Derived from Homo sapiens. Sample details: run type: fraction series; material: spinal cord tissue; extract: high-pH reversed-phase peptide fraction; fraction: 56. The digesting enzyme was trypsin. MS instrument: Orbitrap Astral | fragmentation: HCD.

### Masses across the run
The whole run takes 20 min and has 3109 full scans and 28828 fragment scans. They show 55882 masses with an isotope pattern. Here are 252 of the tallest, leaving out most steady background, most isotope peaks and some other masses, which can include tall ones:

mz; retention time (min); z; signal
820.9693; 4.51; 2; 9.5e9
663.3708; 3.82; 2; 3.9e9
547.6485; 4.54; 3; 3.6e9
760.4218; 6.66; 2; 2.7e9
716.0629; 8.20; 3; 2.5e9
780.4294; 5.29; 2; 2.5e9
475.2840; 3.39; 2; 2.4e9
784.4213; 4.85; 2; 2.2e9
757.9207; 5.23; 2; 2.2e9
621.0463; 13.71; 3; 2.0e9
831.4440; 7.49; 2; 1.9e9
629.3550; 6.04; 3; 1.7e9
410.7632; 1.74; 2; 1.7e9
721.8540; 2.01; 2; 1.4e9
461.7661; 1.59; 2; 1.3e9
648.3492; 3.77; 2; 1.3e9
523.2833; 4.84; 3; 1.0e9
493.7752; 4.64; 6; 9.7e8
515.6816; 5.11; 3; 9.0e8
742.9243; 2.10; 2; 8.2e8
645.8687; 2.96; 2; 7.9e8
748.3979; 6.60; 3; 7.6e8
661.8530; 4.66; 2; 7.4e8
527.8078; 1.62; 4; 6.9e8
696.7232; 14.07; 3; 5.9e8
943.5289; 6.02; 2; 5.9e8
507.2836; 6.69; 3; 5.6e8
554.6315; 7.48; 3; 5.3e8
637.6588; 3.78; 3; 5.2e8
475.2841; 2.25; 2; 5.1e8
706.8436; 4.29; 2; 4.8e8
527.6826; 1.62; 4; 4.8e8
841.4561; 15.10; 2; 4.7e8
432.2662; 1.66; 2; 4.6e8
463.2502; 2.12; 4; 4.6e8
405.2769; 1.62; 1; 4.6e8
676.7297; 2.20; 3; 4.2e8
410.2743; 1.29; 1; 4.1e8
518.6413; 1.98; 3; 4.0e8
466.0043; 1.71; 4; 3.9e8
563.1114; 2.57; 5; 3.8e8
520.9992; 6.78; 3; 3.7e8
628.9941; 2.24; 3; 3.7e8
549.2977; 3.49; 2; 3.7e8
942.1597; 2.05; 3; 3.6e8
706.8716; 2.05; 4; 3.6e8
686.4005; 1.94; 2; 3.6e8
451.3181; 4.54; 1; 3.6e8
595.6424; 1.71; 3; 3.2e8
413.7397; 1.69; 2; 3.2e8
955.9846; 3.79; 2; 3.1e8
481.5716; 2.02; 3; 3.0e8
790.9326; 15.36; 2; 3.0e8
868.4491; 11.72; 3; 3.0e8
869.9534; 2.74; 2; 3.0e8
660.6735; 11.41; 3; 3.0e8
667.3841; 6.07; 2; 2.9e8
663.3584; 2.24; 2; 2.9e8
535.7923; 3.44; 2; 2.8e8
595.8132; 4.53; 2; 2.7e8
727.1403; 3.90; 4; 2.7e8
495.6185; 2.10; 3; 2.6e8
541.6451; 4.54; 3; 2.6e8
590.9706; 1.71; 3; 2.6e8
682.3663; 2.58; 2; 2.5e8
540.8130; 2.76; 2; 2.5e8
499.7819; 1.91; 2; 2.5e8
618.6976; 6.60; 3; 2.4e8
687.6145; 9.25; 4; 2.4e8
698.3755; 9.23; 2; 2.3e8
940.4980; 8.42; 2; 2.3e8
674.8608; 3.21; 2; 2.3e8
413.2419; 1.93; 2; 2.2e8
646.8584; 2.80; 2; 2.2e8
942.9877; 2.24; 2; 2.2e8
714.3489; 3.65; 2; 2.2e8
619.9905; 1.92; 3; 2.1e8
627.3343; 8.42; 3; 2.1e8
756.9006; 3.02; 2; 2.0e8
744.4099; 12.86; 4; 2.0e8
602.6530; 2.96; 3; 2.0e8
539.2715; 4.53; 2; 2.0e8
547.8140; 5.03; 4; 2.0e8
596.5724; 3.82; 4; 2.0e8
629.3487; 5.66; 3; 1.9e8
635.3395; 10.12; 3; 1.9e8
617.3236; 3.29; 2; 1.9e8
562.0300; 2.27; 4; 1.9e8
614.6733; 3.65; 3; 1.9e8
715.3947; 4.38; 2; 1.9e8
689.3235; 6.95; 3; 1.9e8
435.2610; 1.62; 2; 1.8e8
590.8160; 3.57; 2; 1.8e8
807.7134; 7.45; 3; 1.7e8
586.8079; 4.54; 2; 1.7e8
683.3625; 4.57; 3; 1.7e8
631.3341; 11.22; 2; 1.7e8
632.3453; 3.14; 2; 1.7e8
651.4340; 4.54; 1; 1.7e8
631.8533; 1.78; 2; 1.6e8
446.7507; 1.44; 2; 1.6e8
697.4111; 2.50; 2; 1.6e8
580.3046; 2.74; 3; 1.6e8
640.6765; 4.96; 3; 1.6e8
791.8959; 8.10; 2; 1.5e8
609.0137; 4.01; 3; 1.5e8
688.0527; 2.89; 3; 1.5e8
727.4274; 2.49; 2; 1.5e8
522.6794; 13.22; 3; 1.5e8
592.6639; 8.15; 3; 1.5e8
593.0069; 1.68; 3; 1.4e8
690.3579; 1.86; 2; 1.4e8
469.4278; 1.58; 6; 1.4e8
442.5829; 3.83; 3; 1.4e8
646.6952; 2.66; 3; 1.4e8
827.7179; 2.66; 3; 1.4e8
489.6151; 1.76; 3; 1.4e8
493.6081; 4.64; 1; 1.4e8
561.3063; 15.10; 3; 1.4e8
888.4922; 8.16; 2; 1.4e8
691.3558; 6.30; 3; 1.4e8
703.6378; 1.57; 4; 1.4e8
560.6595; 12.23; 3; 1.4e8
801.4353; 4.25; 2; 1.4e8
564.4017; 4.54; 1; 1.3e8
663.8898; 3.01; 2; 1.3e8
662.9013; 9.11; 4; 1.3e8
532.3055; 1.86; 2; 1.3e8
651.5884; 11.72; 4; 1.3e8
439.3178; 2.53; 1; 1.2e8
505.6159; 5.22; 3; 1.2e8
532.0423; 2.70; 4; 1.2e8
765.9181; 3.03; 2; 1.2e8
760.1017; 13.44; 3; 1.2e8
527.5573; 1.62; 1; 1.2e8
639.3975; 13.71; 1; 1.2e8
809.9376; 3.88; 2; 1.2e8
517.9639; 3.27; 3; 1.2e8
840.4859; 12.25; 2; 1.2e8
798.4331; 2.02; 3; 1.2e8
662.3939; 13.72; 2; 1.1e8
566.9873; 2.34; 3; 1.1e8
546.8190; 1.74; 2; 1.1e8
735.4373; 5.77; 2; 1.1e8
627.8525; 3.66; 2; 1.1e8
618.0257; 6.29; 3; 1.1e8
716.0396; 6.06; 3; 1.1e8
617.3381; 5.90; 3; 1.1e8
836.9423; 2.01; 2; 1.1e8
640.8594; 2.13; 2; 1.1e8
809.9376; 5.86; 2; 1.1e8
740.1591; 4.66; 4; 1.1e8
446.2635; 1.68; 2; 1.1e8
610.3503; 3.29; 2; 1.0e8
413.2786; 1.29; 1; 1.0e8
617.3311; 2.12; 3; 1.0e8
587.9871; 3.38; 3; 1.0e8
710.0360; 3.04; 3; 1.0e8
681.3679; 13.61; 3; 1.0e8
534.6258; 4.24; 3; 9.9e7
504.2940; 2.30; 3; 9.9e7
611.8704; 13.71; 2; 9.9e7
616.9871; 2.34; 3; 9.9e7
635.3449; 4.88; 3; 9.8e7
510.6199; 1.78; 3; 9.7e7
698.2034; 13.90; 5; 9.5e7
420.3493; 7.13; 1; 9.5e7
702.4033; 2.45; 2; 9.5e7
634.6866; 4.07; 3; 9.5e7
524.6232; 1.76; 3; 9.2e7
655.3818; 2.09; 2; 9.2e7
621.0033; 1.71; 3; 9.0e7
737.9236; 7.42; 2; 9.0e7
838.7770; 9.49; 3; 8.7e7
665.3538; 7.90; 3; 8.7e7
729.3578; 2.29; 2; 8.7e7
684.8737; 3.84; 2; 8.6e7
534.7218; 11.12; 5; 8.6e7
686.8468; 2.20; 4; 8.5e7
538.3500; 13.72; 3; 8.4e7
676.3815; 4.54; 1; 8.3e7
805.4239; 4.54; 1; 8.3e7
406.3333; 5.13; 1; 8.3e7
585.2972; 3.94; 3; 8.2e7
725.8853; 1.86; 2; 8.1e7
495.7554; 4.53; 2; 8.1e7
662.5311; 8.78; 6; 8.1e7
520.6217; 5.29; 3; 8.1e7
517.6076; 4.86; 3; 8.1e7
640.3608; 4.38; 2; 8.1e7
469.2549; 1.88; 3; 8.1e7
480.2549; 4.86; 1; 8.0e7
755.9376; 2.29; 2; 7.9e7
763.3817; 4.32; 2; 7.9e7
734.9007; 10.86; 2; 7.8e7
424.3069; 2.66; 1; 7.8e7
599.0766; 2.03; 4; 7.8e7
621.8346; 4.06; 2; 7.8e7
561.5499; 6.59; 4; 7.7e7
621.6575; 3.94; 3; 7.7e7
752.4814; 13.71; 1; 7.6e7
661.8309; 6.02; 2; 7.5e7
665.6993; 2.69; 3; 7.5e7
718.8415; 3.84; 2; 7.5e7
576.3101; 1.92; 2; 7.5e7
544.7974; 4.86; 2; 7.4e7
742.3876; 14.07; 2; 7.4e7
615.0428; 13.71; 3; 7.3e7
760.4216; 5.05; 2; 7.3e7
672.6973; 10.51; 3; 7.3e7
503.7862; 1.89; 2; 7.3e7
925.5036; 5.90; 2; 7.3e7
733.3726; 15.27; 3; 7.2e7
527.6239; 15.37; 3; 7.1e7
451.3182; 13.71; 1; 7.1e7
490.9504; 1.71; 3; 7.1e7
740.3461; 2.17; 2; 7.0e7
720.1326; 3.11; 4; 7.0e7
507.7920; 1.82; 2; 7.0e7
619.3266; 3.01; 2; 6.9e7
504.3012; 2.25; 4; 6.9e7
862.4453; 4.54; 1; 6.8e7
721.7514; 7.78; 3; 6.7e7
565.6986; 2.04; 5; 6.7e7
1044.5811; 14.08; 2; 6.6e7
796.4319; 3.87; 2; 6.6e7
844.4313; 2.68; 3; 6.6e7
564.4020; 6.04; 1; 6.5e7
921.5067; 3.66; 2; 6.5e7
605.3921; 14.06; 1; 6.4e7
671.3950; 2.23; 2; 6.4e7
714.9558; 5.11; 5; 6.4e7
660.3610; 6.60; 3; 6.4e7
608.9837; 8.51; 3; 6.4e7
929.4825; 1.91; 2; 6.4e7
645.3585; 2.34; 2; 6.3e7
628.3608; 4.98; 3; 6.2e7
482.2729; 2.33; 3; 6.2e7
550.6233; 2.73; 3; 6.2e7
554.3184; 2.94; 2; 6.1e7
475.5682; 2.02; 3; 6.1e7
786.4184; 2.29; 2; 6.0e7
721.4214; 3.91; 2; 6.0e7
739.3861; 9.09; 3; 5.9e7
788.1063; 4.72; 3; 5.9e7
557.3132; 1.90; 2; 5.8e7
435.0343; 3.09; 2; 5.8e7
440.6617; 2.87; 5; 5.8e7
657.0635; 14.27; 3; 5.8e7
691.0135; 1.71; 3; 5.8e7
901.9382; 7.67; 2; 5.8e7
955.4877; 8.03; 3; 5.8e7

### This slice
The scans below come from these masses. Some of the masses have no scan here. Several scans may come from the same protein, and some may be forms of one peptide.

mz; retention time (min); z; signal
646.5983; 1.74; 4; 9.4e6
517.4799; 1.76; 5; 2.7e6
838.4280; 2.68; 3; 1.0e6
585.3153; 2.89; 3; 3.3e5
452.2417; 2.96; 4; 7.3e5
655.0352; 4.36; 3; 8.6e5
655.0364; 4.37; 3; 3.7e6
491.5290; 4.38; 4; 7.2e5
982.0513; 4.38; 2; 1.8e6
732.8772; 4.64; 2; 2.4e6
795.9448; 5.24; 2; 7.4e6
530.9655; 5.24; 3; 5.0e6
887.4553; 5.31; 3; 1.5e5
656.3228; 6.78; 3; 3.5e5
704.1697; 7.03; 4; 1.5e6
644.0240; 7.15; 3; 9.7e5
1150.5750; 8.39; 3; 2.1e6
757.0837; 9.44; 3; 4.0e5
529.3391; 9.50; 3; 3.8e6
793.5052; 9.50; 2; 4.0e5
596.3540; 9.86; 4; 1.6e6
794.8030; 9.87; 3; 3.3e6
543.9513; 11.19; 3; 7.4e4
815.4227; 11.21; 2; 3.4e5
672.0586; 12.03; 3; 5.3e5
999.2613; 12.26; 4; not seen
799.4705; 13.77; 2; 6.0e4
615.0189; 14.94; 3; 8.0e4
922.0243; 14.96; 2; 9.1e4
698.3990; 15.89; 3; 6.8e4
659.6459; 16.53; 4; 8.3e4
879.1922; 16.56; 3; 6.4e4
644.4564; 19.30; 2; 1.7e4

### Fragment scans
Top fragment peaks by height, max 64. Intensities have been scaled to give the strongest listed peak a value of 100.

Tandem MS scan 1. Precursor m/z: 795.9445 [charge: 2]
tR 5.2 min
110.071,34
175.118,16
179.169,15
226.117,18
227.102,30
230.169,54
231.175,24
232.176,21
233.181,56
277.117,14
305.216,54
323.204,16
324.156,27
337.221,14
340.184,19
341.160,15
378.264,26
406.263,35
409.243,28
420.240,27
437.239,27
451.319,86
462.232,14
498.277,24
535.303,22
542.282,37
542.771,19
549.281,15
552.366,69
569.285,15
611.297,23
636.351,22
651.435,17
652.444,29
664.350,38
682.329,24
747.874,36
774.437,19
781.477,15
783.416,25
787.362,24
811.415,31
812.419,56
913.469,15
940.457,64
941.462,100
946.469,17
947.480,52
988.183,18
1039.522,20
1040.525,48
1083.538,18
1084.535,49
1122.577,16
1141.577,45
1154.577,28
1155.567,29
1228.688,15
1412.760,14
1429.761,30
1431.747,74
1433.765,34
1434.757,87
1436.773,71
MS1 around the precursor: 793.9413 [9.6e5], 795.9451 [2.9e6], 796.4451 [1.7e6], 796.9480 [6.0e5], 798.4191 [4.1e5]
Matches:
#1 (+304.21)-TEEFEVTK(+304.21) - 99%
From: Myeloid-derived growth factor (MYDGF, Q969H8)
Peak assignments: 305.216 -> intact tag | 378.264 -> a_1 | 406.263 -> b_1 | 451.319 -> y_1 | 535.303 -> b_2 | 552.366 -> y_2 | 636.351 -> a_3 | 651.435 -> y_3 | 664.350 -> b_3 | 783.416 -> a_4 | 811.415 -> b_4 | 940.457 -> b_5 | 1039.522 -> b_6

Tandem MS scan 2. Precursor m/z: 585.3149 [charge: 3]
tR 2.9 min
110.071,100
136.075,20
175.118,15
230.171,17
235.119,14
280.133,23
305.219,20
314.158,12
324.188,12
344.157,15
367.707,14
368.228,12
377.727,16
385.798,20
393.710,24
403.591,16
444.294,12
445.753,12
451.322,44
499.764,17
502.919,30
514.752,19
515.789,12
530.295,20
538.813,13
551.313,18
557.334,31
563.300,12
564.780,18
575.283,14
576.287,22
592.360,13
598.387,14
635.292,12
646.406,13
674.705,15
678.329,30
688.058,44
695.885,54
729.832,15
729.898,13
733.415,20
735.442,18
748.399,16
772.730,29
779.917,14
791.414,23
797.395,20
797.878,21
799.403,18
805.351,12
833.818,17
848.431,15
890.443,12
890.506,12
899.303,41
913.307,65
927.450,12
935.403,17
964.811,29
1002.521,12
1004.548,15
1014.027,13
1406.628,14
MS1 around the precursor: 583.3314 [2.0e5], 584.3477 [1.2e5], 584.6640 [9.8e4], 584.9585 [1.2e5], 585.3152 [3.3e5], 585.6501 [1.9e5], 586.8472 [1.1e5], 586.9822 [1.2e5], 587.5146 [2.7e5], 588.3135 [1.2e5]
Matches:
#1 (+304.21)-EEDLNNHFK(+304.21) - 99%
From: 3-hydroxyisobutyryl-CoA hydrolase, mitochondrial (HIBCH, Q6NVY1)
Peak assignments: 110.071 -> imm. H | 368.228 -> y_3 2+ | 451.322 -> y_1 | 530.295 -> y_6-NH3 2+ | 538.813 -> y_6 2+ | 563.300 -> b_2 | 598.387 -> y_2 | 678.329 -> b_3 | 735.442 -> y_3 | 791.414 -> b_4

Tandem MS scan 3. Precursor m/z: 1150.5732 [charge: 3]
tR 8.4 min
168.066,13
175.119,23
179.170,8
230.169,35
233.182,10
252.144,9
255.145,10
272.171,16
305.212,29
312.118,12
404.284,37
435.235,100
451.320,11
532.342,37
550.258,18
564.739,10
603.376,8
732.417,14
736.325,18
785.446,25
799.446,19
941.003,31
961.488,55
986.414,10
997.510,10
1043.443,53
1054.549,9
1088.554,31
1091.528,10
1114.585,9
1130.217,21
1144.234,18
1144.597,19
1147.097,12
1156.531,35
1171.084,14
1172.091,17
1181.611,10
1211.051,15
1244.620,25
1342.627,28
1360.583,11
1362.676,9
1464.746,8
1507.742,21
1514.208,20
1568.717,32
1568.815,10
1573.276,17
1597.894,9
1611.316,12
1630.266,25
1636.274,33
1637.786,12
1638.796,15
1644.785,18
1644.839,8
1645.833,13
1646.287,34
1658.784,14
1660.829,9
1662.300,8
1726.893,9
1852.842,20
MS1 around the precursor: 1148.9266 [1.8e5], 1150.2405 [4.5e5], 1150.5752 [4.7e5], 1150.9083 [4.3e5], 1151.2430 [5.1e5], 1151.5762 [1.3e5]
Matches: unassigned

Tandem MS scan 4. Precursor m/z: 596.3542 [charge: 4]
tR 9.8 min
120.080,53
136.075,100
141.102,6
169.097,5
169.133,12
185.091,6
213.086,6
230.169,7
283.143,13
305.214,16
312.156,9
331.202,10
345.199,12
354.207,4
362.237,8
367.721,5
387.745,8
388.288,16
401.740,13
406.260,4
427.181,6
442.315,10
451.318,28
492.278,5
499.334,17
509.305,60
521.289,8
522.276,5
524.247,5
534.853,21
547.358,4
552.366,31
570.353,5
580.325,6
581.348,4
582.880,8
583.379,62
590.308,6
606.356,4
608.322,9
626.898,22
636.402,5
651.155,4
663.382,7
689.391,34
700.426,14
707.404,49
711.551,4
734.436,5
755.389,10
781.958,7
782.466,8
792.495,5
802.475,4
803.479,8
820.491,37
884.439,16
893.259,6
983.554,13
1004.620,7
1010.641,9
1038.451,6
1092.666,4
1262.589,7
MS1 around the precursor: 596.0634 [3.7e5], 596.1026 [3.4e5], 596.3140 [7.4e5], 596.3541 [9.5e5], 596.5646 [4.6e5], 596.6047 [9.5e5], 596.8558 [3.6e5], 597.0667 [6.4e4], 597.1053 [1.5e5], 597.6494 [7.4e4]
Matches:
#1 (+304.21)-GFPTIYFSPANK(+304.21)K(+304.21) - 99%
From: Protein disulfide-isomerase A3 (PDIA3, P30101)
Peak assignments: 120.080 -> imm. F | 136.075 -> imm. Y | 141.102 -> int(PA-CO) | 169.097 -> int(PA) | 185.091 -> int(SP) | 305.214 -> intact tag | 362.237 -> b_1 | 442.315 -> y_2 2+ | 451.318 -> y_1 | 499.334 -> y_3 2+ | 509.305 -> b_2 | 534.853 -> y_4 2+ | 583.379 -> y_5 2+ | 606.356 -> b_3 | 626.898 -> y_6 2+ | 689.391 -> b_4-H2O | 700.426 -> y_7 2+ | 707.404 -> b_4 | 781.958 -> y_8 2+ | 782.466 -> y_8 2+ 13C | 792.495 -> a_5 | 802.475 -> b_5-H2O | 820.491 -> b_5 | 983.554 -> b_6

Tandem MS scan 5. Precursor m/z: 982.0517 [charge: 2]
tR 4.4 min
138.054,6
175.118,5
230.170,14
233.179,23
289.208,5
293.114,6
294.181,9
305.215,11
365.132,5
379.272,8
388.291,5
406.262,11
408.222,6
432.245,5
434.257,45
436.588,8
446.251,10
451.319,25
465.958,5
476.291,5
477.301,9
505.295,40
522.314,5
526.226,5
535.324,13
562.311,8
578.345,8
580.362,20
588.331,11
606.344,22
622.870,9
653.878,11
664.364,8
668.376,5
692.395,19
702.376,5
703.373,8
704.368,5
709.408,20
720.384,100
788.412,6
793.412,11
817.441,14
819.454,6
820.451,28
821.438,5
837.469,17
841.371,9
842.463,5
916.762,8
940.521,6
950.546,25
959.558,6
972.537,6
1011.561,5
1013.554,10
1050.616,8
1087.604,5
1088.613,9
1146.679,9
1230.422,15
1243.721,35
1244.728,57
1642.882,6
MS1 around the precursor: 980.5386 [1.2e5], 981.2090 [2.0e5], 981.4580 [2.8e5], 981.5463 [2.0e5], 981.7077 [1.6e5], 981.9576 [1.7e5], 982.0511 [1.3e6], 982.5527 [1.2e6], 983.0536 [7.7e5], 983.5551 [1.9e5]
Matches:
#1 (+304.21)-EATNPPVIQEEK(+304.21) - 99%
From: Protein disulfide-isomerase A3 (PDIA3, P30101)
Peak assignments: 294.181 -> int(PPV) | 305.215 -> intact tag | 406.262 -> a_1 | 408.222 -> int(NPPV) | 434.257 -> b_1 | 451.319 -> y_1 | 477.301 -> a_2 | 505.295 -> b_2 | 535.324 -> int(PPVIQ) | 578.345 -> a_3 | 580.362 -> y_2 | 588.331 -> b_3-H2O | 606.344 -> b_3 | 664.364 -> int(PPVIQE) | 692.395 -> a_4 | 702.376 -> b_4-H2O | 709.408 -> y_3 | 720.384 -> b_4 | 817.441 -> b_5 | 819.454 -> y_4-H2O | 820.451 -> y_4-NH3 | 837.469 -> y_4 | 950.546 -> y_5 | 1013.554 -> b_7 | 1146.679 -> y_7 | 1243.721 -> y_8

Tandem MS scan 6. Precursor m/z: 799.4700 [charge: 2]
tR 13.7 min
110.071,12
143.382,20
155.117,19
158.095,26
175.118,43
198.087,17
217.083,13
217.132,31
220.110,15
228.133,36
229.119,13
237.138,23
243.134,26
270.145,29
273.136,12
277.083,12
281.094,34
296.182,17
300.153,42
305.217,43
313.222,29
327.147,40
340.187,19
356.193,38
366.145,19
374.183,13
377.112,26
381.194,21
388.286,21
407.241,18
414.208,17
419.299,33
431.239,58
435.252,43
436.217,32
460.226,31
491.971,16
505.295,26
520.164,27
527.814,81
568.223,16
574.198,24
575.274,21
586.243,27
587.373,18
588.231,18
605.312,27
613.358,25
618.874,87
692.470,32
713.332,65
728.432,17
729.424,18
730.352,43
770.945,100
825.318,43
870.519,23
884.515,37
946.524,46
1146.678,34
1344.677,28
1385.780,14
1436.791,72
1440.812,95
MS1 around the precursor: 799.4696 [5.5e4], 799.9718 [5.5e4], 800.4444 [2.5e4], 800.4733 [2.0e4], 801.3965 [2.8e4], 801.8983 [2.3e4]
Matches:
#1 (+304.21)-FYLVGGLLAGGAR - 90%
From: Kelch domain-containing protein 9 (KLHDC9, Q8NEP7)
Peak assignments: 158.095 -> y_1-NH3 | 175.118 -> y_1 | 305.217 -> intact tag | 414.208 -> y_5-NH3 | 431.239 -> y_5 | 728.432 -> b_3 | 870.519 -> y_10 | 884.515 -> b_5 | 1146.678 -> y_12

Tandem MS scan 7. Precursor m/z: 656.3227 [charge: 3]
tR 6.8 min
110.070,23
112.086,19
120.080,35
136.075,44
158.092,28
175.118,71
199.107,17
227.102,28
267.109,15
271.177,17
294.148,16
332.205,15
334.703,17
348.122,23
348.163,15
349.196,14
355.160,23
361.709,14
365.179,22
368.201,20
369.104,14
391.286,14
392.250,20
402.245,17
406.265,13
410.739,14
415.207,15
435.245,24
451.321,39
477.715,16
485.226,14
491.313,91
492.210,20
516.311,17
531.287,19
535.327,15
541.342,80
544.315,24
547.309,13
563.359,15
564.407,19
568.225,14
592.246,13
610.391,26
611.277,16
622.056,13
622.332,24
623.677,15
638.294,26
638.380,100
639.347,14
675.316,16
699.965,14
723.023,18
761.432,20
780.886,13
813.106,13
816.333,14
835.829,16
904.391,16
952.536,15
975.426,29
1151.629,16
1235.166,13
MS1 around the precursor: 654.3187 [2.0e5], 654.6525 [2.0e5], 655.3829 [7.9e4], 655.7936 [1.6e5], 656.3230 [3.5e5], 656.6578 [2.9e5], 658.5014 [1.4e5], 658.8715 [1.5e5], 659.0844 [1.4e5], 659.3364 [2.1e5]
Matches:
#1 (+304.21)-SVFPEQANN(+0.98)NEWAR - 80%
#2 (+304.21)-SVFPEQAN(+0.98)NNEWAR - 20%
Positional isomers that this scan does not fully resolve.
From: 26S proteasome non-ATPase regulatory subunit 3 (PSMD3, O43242)
Peak assignments (top candidate): 112.086 -> imm. R-NH3 | 120.080 -> imm. F | 158.092 -> y_1-NH3 | 175.118 -> y_1 | 355.160 -> int(PEQ) | 392.250 -> b_1 | 415.207 -> y_3-NH3 | 491.313 -> b_2 | 610.391 -> a_3 | 638.380 -> b_3 | 675.316 -> y_5 | 904.391 -> y_7 | 975.426 -> y_8

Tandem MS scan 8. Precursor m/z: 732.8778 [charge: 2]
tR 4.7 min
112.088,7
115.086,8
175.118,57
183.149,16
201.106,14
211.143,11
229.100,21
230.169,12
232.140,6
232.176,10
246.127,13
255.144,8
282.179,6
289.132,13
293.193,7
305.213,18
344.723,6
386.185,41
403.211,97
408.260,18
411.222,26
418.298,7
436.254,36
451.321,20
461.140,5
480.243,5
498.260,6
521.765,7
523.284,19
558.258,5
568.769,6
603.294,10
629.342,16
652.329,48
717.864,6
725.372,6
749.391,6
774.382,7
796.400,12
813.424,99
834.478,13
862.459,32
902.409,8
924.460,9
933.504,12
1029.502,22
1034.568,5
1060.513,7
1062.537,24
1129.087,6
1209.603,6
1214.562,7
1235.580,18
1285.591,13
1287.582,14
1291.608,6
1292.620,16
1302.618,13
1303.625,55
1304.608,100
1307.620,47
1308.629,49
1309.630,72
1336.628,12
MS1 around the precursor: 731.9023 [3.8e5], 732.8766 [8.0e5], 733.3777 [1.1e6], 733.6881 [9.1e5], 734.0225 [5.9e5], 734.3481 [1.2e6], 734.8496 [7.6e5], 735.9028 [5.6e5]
Matches:
#1 (+304.21)-MSEPIAEPMR - 99%
From: Hormone-sensitive lipase (LIPE, Q05469)
Peak assignments: 112.088 -> imm. R-NH3 | 175.118 -> y_1 | 183.149 -> int(PI-CO) | 201.106 -> int(PM-CO) | 211.143 -> int(PI) | 229.100 -> int(PM) | 282.179 -> int(PIA) | 289.132 -> y_2-NH3 | 305.213 -> intact tag | 386.185 -> y_3-NH3 | 403.211 -> y_3 | 408.260 -> a_1 | 411.222 -> int(EPIA) | 436.254 -> b_1 | 523.284 -> b_2 | 603.294 -> y_5 | 652.329 -> b_3 | 749.391 -> b_4 | 796.400 -> y_7-NH3 | 813.424 -> y_7 | 862.459 -> b_5 | 924.460 -> y_8-H2O | 933.504 -> b_6 | 1029.502 -> y_9 | 1062.537 -> b_7

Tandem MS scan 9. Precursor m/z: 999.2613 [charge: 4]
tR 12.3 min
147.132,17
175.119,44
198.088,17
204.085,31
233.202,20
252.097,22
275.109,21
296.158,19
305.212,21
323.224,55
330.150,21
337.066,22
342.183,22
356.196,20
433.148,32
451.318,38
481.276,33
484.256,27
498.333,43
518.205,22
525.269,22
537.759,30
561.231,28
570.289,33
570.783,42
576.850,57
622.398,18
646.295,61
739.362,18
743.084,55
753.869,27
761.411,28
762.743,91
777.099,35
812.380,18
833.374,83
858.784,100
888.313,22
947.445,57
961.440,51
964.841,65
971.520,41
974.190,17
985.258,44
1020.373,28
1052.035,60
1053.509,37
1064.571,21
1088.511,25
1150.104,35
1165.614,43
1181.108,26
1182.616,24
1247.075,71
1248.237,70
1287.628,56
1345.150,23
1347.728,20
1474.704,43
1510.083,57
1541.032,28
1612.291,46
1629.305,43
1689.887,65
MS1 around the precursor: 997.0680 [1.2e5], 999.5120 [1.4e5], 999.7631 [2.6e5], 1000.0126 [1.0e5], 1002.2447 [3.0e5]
Matches: no peptide assigned

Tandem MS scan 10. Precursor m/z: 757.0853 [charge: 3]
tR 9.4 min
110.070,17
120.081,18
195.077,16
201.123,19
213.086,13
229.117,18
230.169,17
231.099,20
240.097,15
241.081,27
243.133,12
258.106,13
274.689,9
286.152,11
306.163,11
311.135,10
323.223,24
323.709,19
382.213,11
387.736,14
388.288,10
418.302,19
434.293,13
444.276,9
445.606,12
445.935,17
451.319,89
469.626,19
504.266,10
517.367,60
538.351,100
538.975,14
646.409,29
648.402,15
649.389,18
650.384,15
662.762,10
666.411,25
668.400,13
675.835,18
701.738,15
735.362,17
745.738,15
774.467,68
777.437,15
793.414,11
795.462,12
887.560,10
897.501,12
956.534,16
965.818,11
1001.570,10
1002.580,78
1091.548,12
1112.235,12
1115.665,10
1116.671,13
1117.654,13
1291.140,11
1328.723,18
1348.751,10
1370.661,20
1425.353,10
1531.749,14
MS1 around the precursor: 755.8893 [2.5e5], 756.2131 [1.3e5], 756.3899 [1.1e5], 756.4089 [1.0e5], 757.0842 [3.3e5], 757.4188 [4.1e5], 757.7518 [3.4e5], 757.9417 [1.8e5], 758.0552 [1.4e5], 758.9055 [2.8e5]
Matches:
#1 (+304.21)-LVEQLDIEETEQSK(+304.21) - 99%
From: Small ribosomal subunit protein mS27 (MRPS27, Q92552)
Peak assignments: 201.123 -> int(VE-CO) | 213.086 -> int(ET-H2O) | 229.117 -> int(VE) | 231.099 -> int(ET) | 243.133 -> int(IE) | 418.302 -> b_1 | 434.293 -> y_1-NH3 | 451.319 -> y_1 | 504.266 -> y_6-H2O 2+ | 517.367 -> b_2 | 538.351 -> y_2 | 646.409 -> b_3 | 648.402 -> y_3-H2O | 649.389 -> y_3-NH3 | 666.411 -> y_3 | 774.467 -> b_4 | 777.437 -> y_4-H2O | 795.462 -> y_4 | 887.560 -> b_5 | 1002.580 -> b_6 | 1115.665 -> b_7 | 1116.671 -> b_7 13C

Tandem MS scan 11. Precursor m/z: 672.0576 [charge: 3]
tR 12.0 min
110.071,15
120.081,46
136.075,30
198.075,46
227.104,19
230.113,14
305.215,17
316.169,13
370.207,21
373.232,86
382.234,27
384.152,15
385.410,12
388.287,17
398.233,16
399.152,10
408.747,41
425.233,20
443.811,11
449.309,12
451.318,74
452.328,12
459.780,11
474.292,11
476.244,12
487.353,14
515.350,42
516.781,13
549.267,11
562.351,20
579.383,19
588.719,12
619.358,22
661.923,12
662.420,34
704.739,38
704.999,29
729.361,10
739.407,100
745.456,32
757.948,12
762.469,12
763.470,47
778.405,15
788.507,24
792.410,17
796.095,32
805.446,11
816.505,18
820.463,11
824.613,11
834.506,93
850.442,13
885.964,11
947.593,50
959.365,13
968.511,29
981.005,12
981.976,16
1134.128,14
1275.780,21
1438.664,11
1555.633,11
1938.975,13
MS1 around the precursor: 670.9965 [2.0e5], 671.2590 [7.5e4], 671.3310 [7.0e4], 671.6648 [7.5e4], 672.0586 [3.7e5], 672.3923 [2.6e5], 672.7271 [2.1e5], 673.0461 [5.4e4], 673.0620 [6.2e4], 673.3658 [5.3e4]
Matches:
#1 (+304.21)-PLFTALVTQC(+57.02)QK(+304.21) - 99%
From: NAD(P)H-hydrate epimerase (NAXE, Q8NCW5)
Peak assignments: 120.081 -> imm. F | 230.113 -> int(TQ) | 305.215 -> intact tag | 370.207 -> y_3 2+ | 451.318 -> y_1 | 476.244 -> y_5-NH3 2+ | 487.353 -> a_2 | 515.350 -> b_2 | 562.351 -> y_2-NH3 | 579.383 -> y_2 | 662.420 -> b_3 | 739.407 -> y_3 | 745.456 -> b_4-H2O | 763.470 -> b_4 | 816.505 -> b_5-H2O | 834.506 -> b_5 | 850.442 -> y_4-NH3 | 947.593 -> b_6 | 968.511 -> y_5 | 1275.780 -> b_9

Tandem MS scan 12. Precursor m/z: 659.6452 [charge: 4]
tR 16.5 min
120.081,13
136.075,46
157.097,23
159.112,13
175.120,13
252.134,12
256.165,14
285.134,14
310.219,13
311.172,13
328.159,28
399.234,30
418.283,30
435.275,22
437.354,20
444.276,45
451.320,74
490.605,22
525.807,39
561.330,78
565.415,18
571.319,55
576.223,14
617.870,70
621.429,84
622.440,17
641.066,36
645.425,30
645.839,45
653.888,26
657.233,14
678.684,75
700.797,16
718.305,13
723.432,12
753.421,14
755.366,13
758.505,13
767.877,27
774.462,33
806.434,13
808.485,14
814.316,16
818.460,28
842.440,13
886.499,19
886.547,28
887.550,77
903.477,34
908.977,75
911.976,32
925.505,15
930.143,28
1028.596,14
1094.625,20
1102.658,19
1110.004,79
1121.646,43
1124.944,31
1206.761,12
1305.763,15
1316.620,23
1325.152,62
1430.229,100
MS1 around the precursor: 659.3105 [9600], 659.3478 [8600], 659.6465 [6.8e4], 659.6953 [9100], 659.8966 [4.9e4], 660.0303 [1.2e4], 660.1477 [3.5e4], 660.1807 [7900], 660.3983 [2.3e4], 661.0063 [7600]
Matches:
#1 (+304.21)-LVQIEYALAAVAGGAPSVGIK(+304.21) - 90%
From: Proteasome subunit alpha type-2 (PSMA2, P25787)
Peak assignments: 136.075 -> imm. Y | 256.165 -> int(ALA) | 444.276 -> y_6-NH3 2+ | 451.320 -> y_1 | 621.429 -> y_3 | 645.425 -> b_3 | 758.505 -> b_4 | 887.550 -> b_5 | 1121.646 -> b_7 | 1305.763 -> b_9

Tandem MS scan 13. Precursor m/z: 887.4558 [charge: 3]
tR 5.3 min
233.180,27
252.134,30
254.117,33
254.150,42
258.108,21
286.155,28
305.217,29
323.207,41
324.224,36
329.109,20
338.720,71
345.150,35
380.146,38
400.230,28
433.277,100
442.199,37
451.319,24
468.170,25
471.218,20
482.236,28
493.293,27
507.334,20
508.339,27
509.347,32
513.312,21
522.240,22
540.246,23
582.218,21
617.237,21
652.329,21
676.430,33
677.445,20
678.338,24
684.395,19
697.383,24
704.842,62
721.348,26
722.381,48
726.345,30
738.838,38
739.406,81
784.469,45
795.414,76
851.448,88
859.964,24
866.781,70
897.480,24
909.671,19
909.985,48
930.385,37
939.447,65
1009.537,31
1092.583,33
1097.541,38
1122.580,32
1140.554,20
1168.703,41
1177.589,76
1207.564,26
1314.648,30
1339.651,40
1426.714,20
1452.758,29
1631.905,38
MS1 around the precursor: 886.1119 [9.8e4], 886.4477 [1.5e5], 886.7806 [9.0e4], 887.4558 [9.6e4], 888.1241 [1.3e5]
Matches:
#1 (+304.21)-QPPGVPNGPSSPTNESAPELPQR - 90%
From: WAS/WASL-interacting protein family member 2 (WIPF2, Q8TF74)
Peak assignments: 252.134 -> int(PPG) | 254.150 -> int(PGV) | 286.155 -> y_2-NH3 | 400.230 -> y_3 | 433.277 -> b_1 | 513.312 -> y_4 | 684.395 -> b_4 | 704.842 -> y_13-NH3 2+ | 722.381 -> y_6-NH3 | 739.406 -> y_6 | 897.480 -> y_8 | 939.447 -> y_18 2+ | 1140.554 -> y_10

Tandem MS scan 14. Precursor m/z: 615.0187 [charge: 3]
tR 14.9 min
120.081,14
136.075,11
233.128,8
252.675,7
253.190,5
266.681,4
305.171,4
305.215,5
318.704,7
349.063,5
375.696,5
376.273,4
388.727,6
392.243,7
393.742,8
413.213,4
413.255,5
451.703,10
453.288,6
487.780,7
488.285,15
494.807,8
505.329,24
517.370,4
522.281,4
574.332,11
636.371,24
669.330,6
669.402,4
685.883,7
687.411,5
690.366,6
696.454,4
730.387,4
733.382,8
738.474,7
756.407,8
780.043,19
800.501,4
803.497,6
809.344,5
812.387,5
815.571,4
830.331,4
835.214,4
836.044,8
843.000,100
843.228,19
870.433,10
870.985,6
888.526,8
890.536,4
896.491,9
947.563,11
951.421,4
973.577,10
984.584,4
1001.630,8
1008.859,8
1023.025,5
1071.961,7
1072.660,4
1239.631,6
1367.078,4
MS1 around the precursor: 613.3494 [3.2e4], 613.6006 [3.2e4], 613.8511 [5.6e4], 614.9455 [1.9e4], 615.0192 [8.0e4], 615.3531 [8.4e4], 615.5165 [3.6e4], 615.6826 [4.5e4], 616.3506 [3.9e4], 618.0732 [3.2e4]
Matches:
#1 (+304.21)-SLMPYFLLTQAVR - 99%
From: 26S proteasome non-ATPase regulatory subunit 3 (PSMD3, O43242)
Peak assignments: 120.081 -> imm. F | 136.075 -> imm. Y | 305.215 -> intact tag | 392.243 -> b_1 | 505.329 -> b_2 | 574.332 -> y_5 | 636.371 -> b_3 | 669.402 -> y_6-H2O | 687.411 -> y_6 | 800.501 -> y_7 | 896.491 -> b_5 | 947.563 -> y_8

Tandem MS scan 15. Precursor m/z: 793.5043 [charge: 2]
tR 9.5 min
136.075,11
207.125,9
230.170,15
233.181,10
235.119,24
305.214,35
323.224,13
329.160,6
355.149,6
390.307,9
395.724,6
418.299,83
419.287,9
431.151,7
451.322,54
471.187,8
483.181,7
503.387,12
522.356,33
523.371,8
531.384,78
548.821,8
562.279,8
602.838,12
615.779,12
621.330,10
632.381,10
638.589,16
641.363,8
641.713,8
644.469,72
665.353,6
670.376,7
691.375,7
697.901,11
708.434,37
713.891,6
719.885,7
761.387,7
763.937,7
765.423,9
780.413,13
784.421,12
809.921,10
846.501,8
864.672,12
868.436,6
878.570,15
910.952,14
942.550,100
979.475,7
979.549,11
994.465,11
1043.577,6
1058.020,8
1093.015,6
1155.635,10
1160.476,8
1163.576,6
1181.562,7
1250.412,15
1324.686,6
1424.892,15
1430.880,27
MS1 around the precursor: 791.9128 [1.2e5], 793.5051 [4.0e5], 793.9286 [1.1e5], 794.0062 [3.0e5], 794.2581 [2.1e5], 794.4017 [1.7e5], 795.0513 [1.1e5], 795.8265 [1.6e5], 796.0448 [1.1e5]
Matches:
#1 (+304.21)-LLLPHWAK(+304.21) - 95%
From: Lysosomal acid glucosylceramidase (GBA1, P04062)
Peak assignments: 207.125 -> int(PH-CO) | 235.119 -> int(PH) | 305.214 -> intact tag | 390.307 -> a_1 | 418.299 -> b_1 | 451.322 -> y_1 | 503.387 -> a_2 | 522.356 -> y_2 | 531.384 -> b_2 | 644.469 -> b_3 | 708.434 -> y_3 | 878.570 -> b_5 | 942.550 -> y_5

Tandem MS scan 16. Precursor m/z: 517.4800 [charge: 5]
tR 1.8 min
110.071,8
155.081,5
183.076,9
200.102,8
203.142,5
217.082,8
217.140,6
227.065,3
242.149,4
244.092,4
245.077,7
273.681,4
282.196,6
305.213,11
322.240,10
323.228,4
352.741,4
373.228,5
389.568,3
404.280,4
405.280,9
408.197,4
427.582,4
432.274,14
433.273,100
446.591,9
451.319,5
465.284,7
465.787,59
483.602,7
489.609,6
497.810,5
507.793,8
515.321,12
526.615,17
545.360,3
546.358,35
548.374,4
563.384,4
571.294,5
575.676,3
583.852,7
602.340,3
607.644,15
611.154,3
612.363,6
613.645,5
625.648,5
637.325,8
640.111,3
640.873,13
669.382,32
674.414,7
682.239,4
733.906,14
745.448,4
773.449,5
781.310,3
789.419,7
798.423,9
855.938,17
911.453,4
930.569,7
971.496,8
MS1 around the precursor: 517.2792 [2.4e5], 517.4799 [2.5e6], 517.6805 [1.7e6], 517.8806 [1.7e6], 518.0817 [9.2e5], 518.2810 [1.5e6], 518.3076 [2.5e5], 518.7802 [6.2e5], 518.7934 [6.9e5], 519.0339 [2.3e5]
Matches:
#1 (+304.21)-QLQAQDEEGGGHVPERPK(+304.21) - 99%
From: Lymphocyte-specific protein 1 (LSP1, P33241)
Peak assignments: 110.071 -> imm. H | 200.102 -> int(QA) | 217.082 -> int(DE-CO) | 227.065 -> int(DE-H2O) | 242.149 -> int(LQ) | 244.092 -> int(QD) | 245.077 -> int(DE) | 305.213 -> intact tag | 352.741 -> y_3 2+ | 389.568 -> y_7 3+ | 405.280 -> a_1 | 427.582 -> y_9 3+ | 433.273 -> b_1 | 446.591 -> y_10 3+ | 451.319 -> y_1 | 465.787 -> y_5 2+ | 489.609 -> y_11 3+ | 515.321 -> y_6 2+ | 546.358 -> b_2 | 548.374 -> y_2 | 583.852 -> y_7 2+ | 612.363 -> y_8 2+ | 613.645 -> y_14 3+ | 637.325 -> y_15 3+ | 640.873 -> y_9 2+ | 669.382 -> y_10 2+ | 674.414 -> b_3 | 733.906 -> y_11 2+ | 745.448 -> b_4 | 789.419 -> y_12-H2O 2+ | 798.423 -> y_12 2+ | 855.938 -> y_13 2+ | 911.453 -> y_14-NH3 2+ | 930.569 -> y_5 | 971.496 -> b_6-NH3

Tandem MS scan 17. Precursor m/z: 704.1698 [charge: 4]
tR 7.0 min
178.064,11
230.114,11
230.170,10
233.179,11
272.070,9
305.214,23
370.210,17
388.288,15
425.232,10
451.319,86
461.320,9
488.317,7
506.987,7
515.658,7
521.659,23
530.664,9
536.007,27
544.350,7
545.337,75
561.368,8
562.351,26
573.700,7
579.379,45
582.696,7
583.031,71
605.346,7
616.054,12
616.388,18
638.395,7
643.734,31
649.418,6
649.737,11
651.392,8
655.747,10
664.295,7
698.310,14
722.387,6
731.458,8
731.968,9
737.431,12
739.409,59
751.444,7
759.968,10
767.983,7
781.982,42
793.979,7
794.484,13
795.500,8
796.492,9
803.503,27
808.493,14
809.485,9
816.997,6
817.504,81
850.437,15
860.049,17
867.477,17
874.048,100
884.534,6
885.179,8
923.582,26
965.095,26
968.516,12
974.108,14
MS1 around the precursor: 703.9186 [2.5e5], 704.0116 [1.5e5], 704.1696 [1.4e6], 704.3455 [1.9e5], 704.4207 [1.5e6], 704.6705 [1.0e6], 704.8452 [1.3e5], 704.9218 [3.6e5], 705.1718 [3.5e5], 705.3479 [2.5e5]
Against scan 11, this peptide measures about 799.50 Da heavier. The peaks in common include that scan's y_1, y_2, y_3, y_3 2+ and y_5.
Matches:
#1 (+304.21)-RPNK(+304.21)PLFTALVTQC(+57.02)QK(+304.21) - 99%
From: NAD(P)H-hydrate epimerase (NAXE, Q8NCW5)
Peak assignments: 230.114 -> int(TQ) | 305.214 -> intact tag | 370.210 -> y_3 2+ | 451.319 -> y_1 | 461.320 -> b_1 | 521.659 -> b_8 3+ | 544.350 -> b_4-NH3 2+ | 545.337 -> b_9 3+ | 561.368 -> y_2-H2O | 562.351 -> y_2-NH3 | 579.379 -> y_2 | 583.031 -> b_10 3+ | 616.054 -> b_11 3+ | 616.388 -> b_11 3+ 13C | 649.418 -> b_6-NH3 2+ | 649.737 -> b_12 3+ | 722.387 -> y_3-NH3 | 731.458 -> b_7 2+ | 739.409 -> y_3 | 781.982 -> b_8 2+ | 808.493 -> b_9-H2O 2+ | 817.504 -> b_9 2+ | 850.437 -> y_4-NH3 | 867.477 -> y_4 | 874.048 -> b_10 2+ | 923.582 -> b_11 2+ | 965.095 -> b_12-H2O 2+ | 968.516 -> y_5 | 974.108 -> b_12 2+

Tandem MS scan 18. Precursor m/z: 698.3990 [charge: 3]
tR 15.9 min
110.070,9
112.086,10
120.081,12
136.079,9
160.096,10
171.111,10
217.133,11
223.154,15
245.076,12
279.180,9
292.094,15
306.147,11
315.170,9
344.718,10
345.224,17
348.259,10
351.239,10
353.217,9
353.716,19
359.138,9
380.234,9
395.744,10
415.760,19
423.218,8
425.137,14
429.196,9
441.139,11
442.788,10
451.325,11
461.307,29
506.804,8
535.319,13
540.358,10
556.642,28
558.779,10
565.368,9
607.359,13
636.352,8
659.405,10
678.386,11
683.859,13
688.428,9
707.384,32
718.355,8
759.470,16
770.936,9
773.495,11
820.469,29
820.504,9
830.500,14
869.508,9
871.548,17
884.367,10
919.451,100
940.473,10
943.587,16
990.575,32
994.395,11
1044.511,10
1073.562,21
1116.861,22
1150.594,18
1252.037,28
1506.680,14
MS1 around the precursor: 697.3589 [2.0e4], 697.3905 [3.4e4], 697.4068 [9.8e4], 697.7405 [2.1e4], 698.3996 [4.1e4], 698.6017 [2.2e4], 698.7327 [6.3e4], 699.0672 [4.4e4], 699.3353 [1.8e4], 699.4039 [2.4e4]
Matches:
#1 (+304.21)-VGLNAALC(+57.02)GLIANSLFR - 99%
From: Transmembrane protein 126A (TMEM126A, Q9H061)
Peak assignments: 112.086 -> imm. R-NH3 | 120.081 -> imm. F | 461.307 -> b_2 | 636.352 -> y_5 | 688.428 -> b_4 | 707.384 -> y_6 | 759.470 -> b_5 | 820.469 -> y_7 | 830.500 -> b_6 | 943.587 -> b_7 | 990.575 -> y_9 | 1150.594 -> y_10

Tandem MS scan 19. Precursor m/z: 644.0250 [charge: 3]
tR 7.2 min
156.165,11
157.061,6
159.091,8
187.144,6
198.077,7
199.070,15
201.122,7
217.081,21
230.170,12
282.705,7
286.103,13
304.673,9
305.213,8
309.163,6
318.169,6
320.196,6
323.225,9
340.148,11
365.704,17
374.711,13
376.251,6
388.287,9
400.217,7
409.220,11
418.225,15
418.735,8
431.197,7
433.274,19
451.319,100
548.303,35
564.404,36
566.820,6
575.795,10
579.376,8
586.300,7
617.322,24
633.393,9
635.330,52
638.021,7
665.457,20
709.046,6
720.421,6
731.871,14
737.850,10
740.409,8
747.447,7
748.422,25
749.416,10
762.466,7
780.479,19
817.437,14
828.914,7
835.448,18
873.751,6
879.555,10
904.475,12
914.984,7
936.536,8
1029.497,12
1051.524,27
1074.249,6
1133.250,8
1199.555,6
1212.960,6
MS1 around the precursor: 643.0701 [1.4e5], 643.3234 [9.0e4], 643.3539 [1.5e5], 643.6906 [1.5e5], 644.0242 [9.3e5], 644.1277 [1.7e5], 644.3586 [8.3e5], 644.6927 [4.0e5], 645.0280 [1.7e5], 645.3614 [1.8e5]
Matches:
#1 (+304.21)-QDSLSSEVDTLK(+304.21) - 99%
From: Golgin subfamily A member 3 (GOLGA3, Q08378)
Peak assignments: 199.070 -> int(SE-H2O) | 201.122 -> int(SL) | 217.081 -> int(SE) | 282.705 -> y_2 2+ | 305.213 -> intact tag | 433.274 -> b_1 | 451.319 -> y_1 | 548.303 -> b_2 | 564.404 -> y_2 | 617.322 -> b_3-H2O | 635.330 -> b_3 | 638.021 -> prec-H2O 3+ | 665.457 -> y_3 | 720.421 -> a_4 | 740.409 -> y_11-H2O 2+ | 748.422 -> b_4 | 749.416 -> y_11 2+ | 762.466 -> y_4-H2O | 780.479 -> y_4 | 817.437 -> b_5-H2O | 835.448 -> b_5 | 879.555 -> y_5 | 904.475 -> b_6-H2O | 1051.524 -> b_7

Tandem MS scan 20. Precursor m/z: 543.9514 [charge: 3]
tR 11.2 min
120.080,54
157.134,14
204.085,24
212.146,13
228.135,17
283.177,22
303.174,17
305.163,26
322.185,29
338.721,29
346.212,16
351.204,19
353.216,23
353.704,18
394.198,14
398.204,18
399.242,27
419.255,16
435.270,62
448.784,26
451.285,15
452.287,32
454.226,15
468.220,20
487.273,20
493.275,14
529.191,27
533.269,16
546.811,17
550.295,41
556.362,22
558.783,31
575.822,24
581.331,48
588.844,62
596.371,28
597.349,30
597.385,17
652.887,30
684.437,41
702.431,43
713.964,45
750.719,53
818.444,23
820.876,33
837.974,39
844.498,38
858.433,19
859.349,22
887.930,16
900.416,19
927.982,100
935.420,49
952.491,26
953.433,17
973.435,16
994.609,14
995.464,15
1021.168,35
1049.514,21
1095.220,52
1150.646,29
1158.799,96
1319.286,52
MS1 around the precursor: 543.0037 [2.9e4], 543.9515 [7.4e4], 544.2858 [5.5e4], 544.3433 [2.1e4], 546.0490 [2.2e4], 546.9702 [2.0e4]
Matches:
#1 (+304.21)-FELEEQDLFR - 99%
From: EH domain-containing protein 2 (EHD2, Q9NZN4)
Peak assignments: 120.080 -> imm. F | 305.163 -> y_2-NH3 | 322.185 -> y_2 | 435.270 -> y_3 | 452.287 -> b_1 | 533.269 -> y_4-NH3 | 550.295 -> y_4 | 581.331 -> b_2 | 952.491 -> b_5 | 1049.514 -> y_8

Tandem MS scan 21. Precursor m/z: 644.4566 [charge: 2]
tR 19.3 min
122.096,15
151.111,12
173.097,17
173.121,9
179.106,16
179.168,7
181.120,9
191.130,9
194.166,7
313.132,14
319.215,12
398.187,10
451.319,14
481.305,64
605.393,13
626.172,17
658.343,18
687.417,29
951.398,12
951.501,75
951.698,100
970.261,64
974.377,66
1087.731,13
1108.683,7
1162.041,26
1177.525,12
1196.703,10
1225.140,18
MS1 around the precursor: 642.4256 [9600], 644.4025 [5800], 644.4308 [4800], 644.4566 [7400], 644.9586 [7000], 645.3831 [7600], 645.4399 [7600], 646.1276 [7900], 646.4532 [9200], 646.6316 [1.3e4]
Matches: none found

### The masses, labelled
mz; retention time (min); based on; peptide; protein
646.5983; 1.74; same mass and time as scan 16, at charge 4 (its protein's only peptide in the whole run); (+304.21)-QLQAQDEEGGGHVPERPK(+304.21); LSP1 (rests on one peptide)
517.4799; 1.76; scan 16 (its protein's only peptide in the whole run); (+304.21)-QLQAQDEEGGGHVPERPK(+304.21); LSP1 (rests on one peptide)
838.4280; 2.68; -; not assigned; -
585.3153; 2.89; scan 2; (+304.21)-EEDLNNHFK(+304.21); HIBCH
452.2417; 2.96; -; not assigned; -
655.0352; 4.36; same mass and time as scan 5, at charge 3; (+304.21)-EATNPPVIQEEK(+304.21); PDIA3
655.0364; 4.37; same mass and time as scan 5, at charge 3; (+304.21)-EATNPPVIQEEK(+304.21); PDIA3
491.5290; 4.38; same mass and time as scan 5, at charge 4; (+304.21)-EATNPPVIQEEK(+304.21); PDIA3
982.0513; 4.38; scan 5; (+304.21)-EATNPPVIQEEK(+304.21); PDIA3
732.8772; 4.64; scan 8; (+304.21)-MSEPIAEPMR; LIPE
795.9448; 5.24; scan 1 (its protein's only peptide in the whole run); (+304.21)-TEEFEVTK(+304.21); MYDGF (rests on one peptide)
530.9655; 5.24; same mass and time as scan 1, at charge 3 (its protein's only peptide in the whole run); (+304.21)-TEEFEVTK(+304.21); MYDGF (rests on one peptide)
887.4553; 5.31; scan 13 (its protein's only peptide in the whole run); (+304.21)-QPPGVPNGPSSPTNESAPELPQR; WIPF2 (rests on one peptide)
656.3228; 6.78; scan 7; (+304.21)-SVFPEQANN(+0.98)NEWAR (site uncertain); PSMD3
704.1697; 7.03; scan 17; (+304.21)-RPNK(+304.21)PLFTALVTQC(+57.02)QK(+304.21); NAXE
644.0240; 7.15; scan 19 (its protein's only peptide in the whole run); (+304.21)-QDSLSSEVDTLK(+304.21); GOLGA3 (rests on one peptide)
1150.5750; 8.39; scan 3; not assigned; -
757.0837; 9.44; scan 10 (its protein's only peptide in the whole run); (+304.21)-LVEQLDIEETEQSK(+304.21); MRPS27 (rests on one peptide)
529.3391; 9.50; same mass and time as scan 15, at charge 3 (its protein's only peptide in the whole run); (+304.21)-LLLPHWAK(+304.21); GBA1 (rests on one peptide)
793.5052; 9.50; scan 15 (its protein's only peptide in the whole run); (+304.21)-LLLPHWAK(+304.21); GBA1 (rests on one peptide)
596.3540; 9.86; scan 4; (+304.21)-GFPTIYFSPANK(+304.21)K(+304.21); PDIA3
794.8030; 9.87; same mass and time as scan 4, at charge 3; (+304.21)-GFPTIYFSPANK(+304.21)K(+304.21); PDIA3
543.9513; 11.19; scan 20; (+304.21)-FELEEQDLFR; EHD2
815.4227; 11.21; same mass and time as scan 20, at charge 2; (+304.21)-FELEEQDLFR; EHD2
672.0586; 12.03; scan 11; (+304.21)-PLFTALVTQC(+57.02)QK(+304.21); NAXE
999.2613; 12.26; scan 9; not assigned; -
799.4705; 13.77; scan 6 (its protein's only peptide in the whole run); (+304.21)-FYLVGGLLAGGAR; KLHDC9 (rests on one peptide)
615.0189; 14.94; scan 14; (+304.21)-SLMPYFLLTQAVR; PSMD3
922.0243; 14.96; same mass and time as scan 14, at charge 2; (+304.21)-SLMPYFLLTQAVR; PSMD3
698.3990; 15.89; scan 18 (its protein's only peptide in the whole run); (+304.21)-VGLNAALC(+57.02)GLIANSLFR; TMEM126A (rests on one peptide)
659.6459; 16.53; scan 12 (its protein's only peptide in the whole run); (+304.21)-LVQIEYALAAVAGGAPSVGIK(+304.21); PSMA2 (rests on one peptide)
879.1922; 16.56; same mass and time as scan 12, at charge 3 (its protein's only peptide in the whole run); (+304.21)-LVQIEYALAAVAGGAPSVGIK(+304.21); PSMA2 (rests on one peptide)
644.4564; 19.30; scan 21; not assigned; -

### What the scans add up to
- Scans 4 and 5: 2 peptides of Protein disulfide-isomerase A3 (PDIA3, P30101). These scans cover residues 449-461 and 483-494 of its 505 residues.
- Scans 7 and 14: 2 peptides of 26S proteasome non-ATPase regulatory subunit 3 (PSMD3, O43242). These scans cover residues 274-287 and 356-368 of its 534 residues.
- Scans 11 and 17: 2 peptides of NAD(P)H-hydrate epimerase (NAXE, Q8NCW5). These scans cover residues 145-160 of its 288 residues.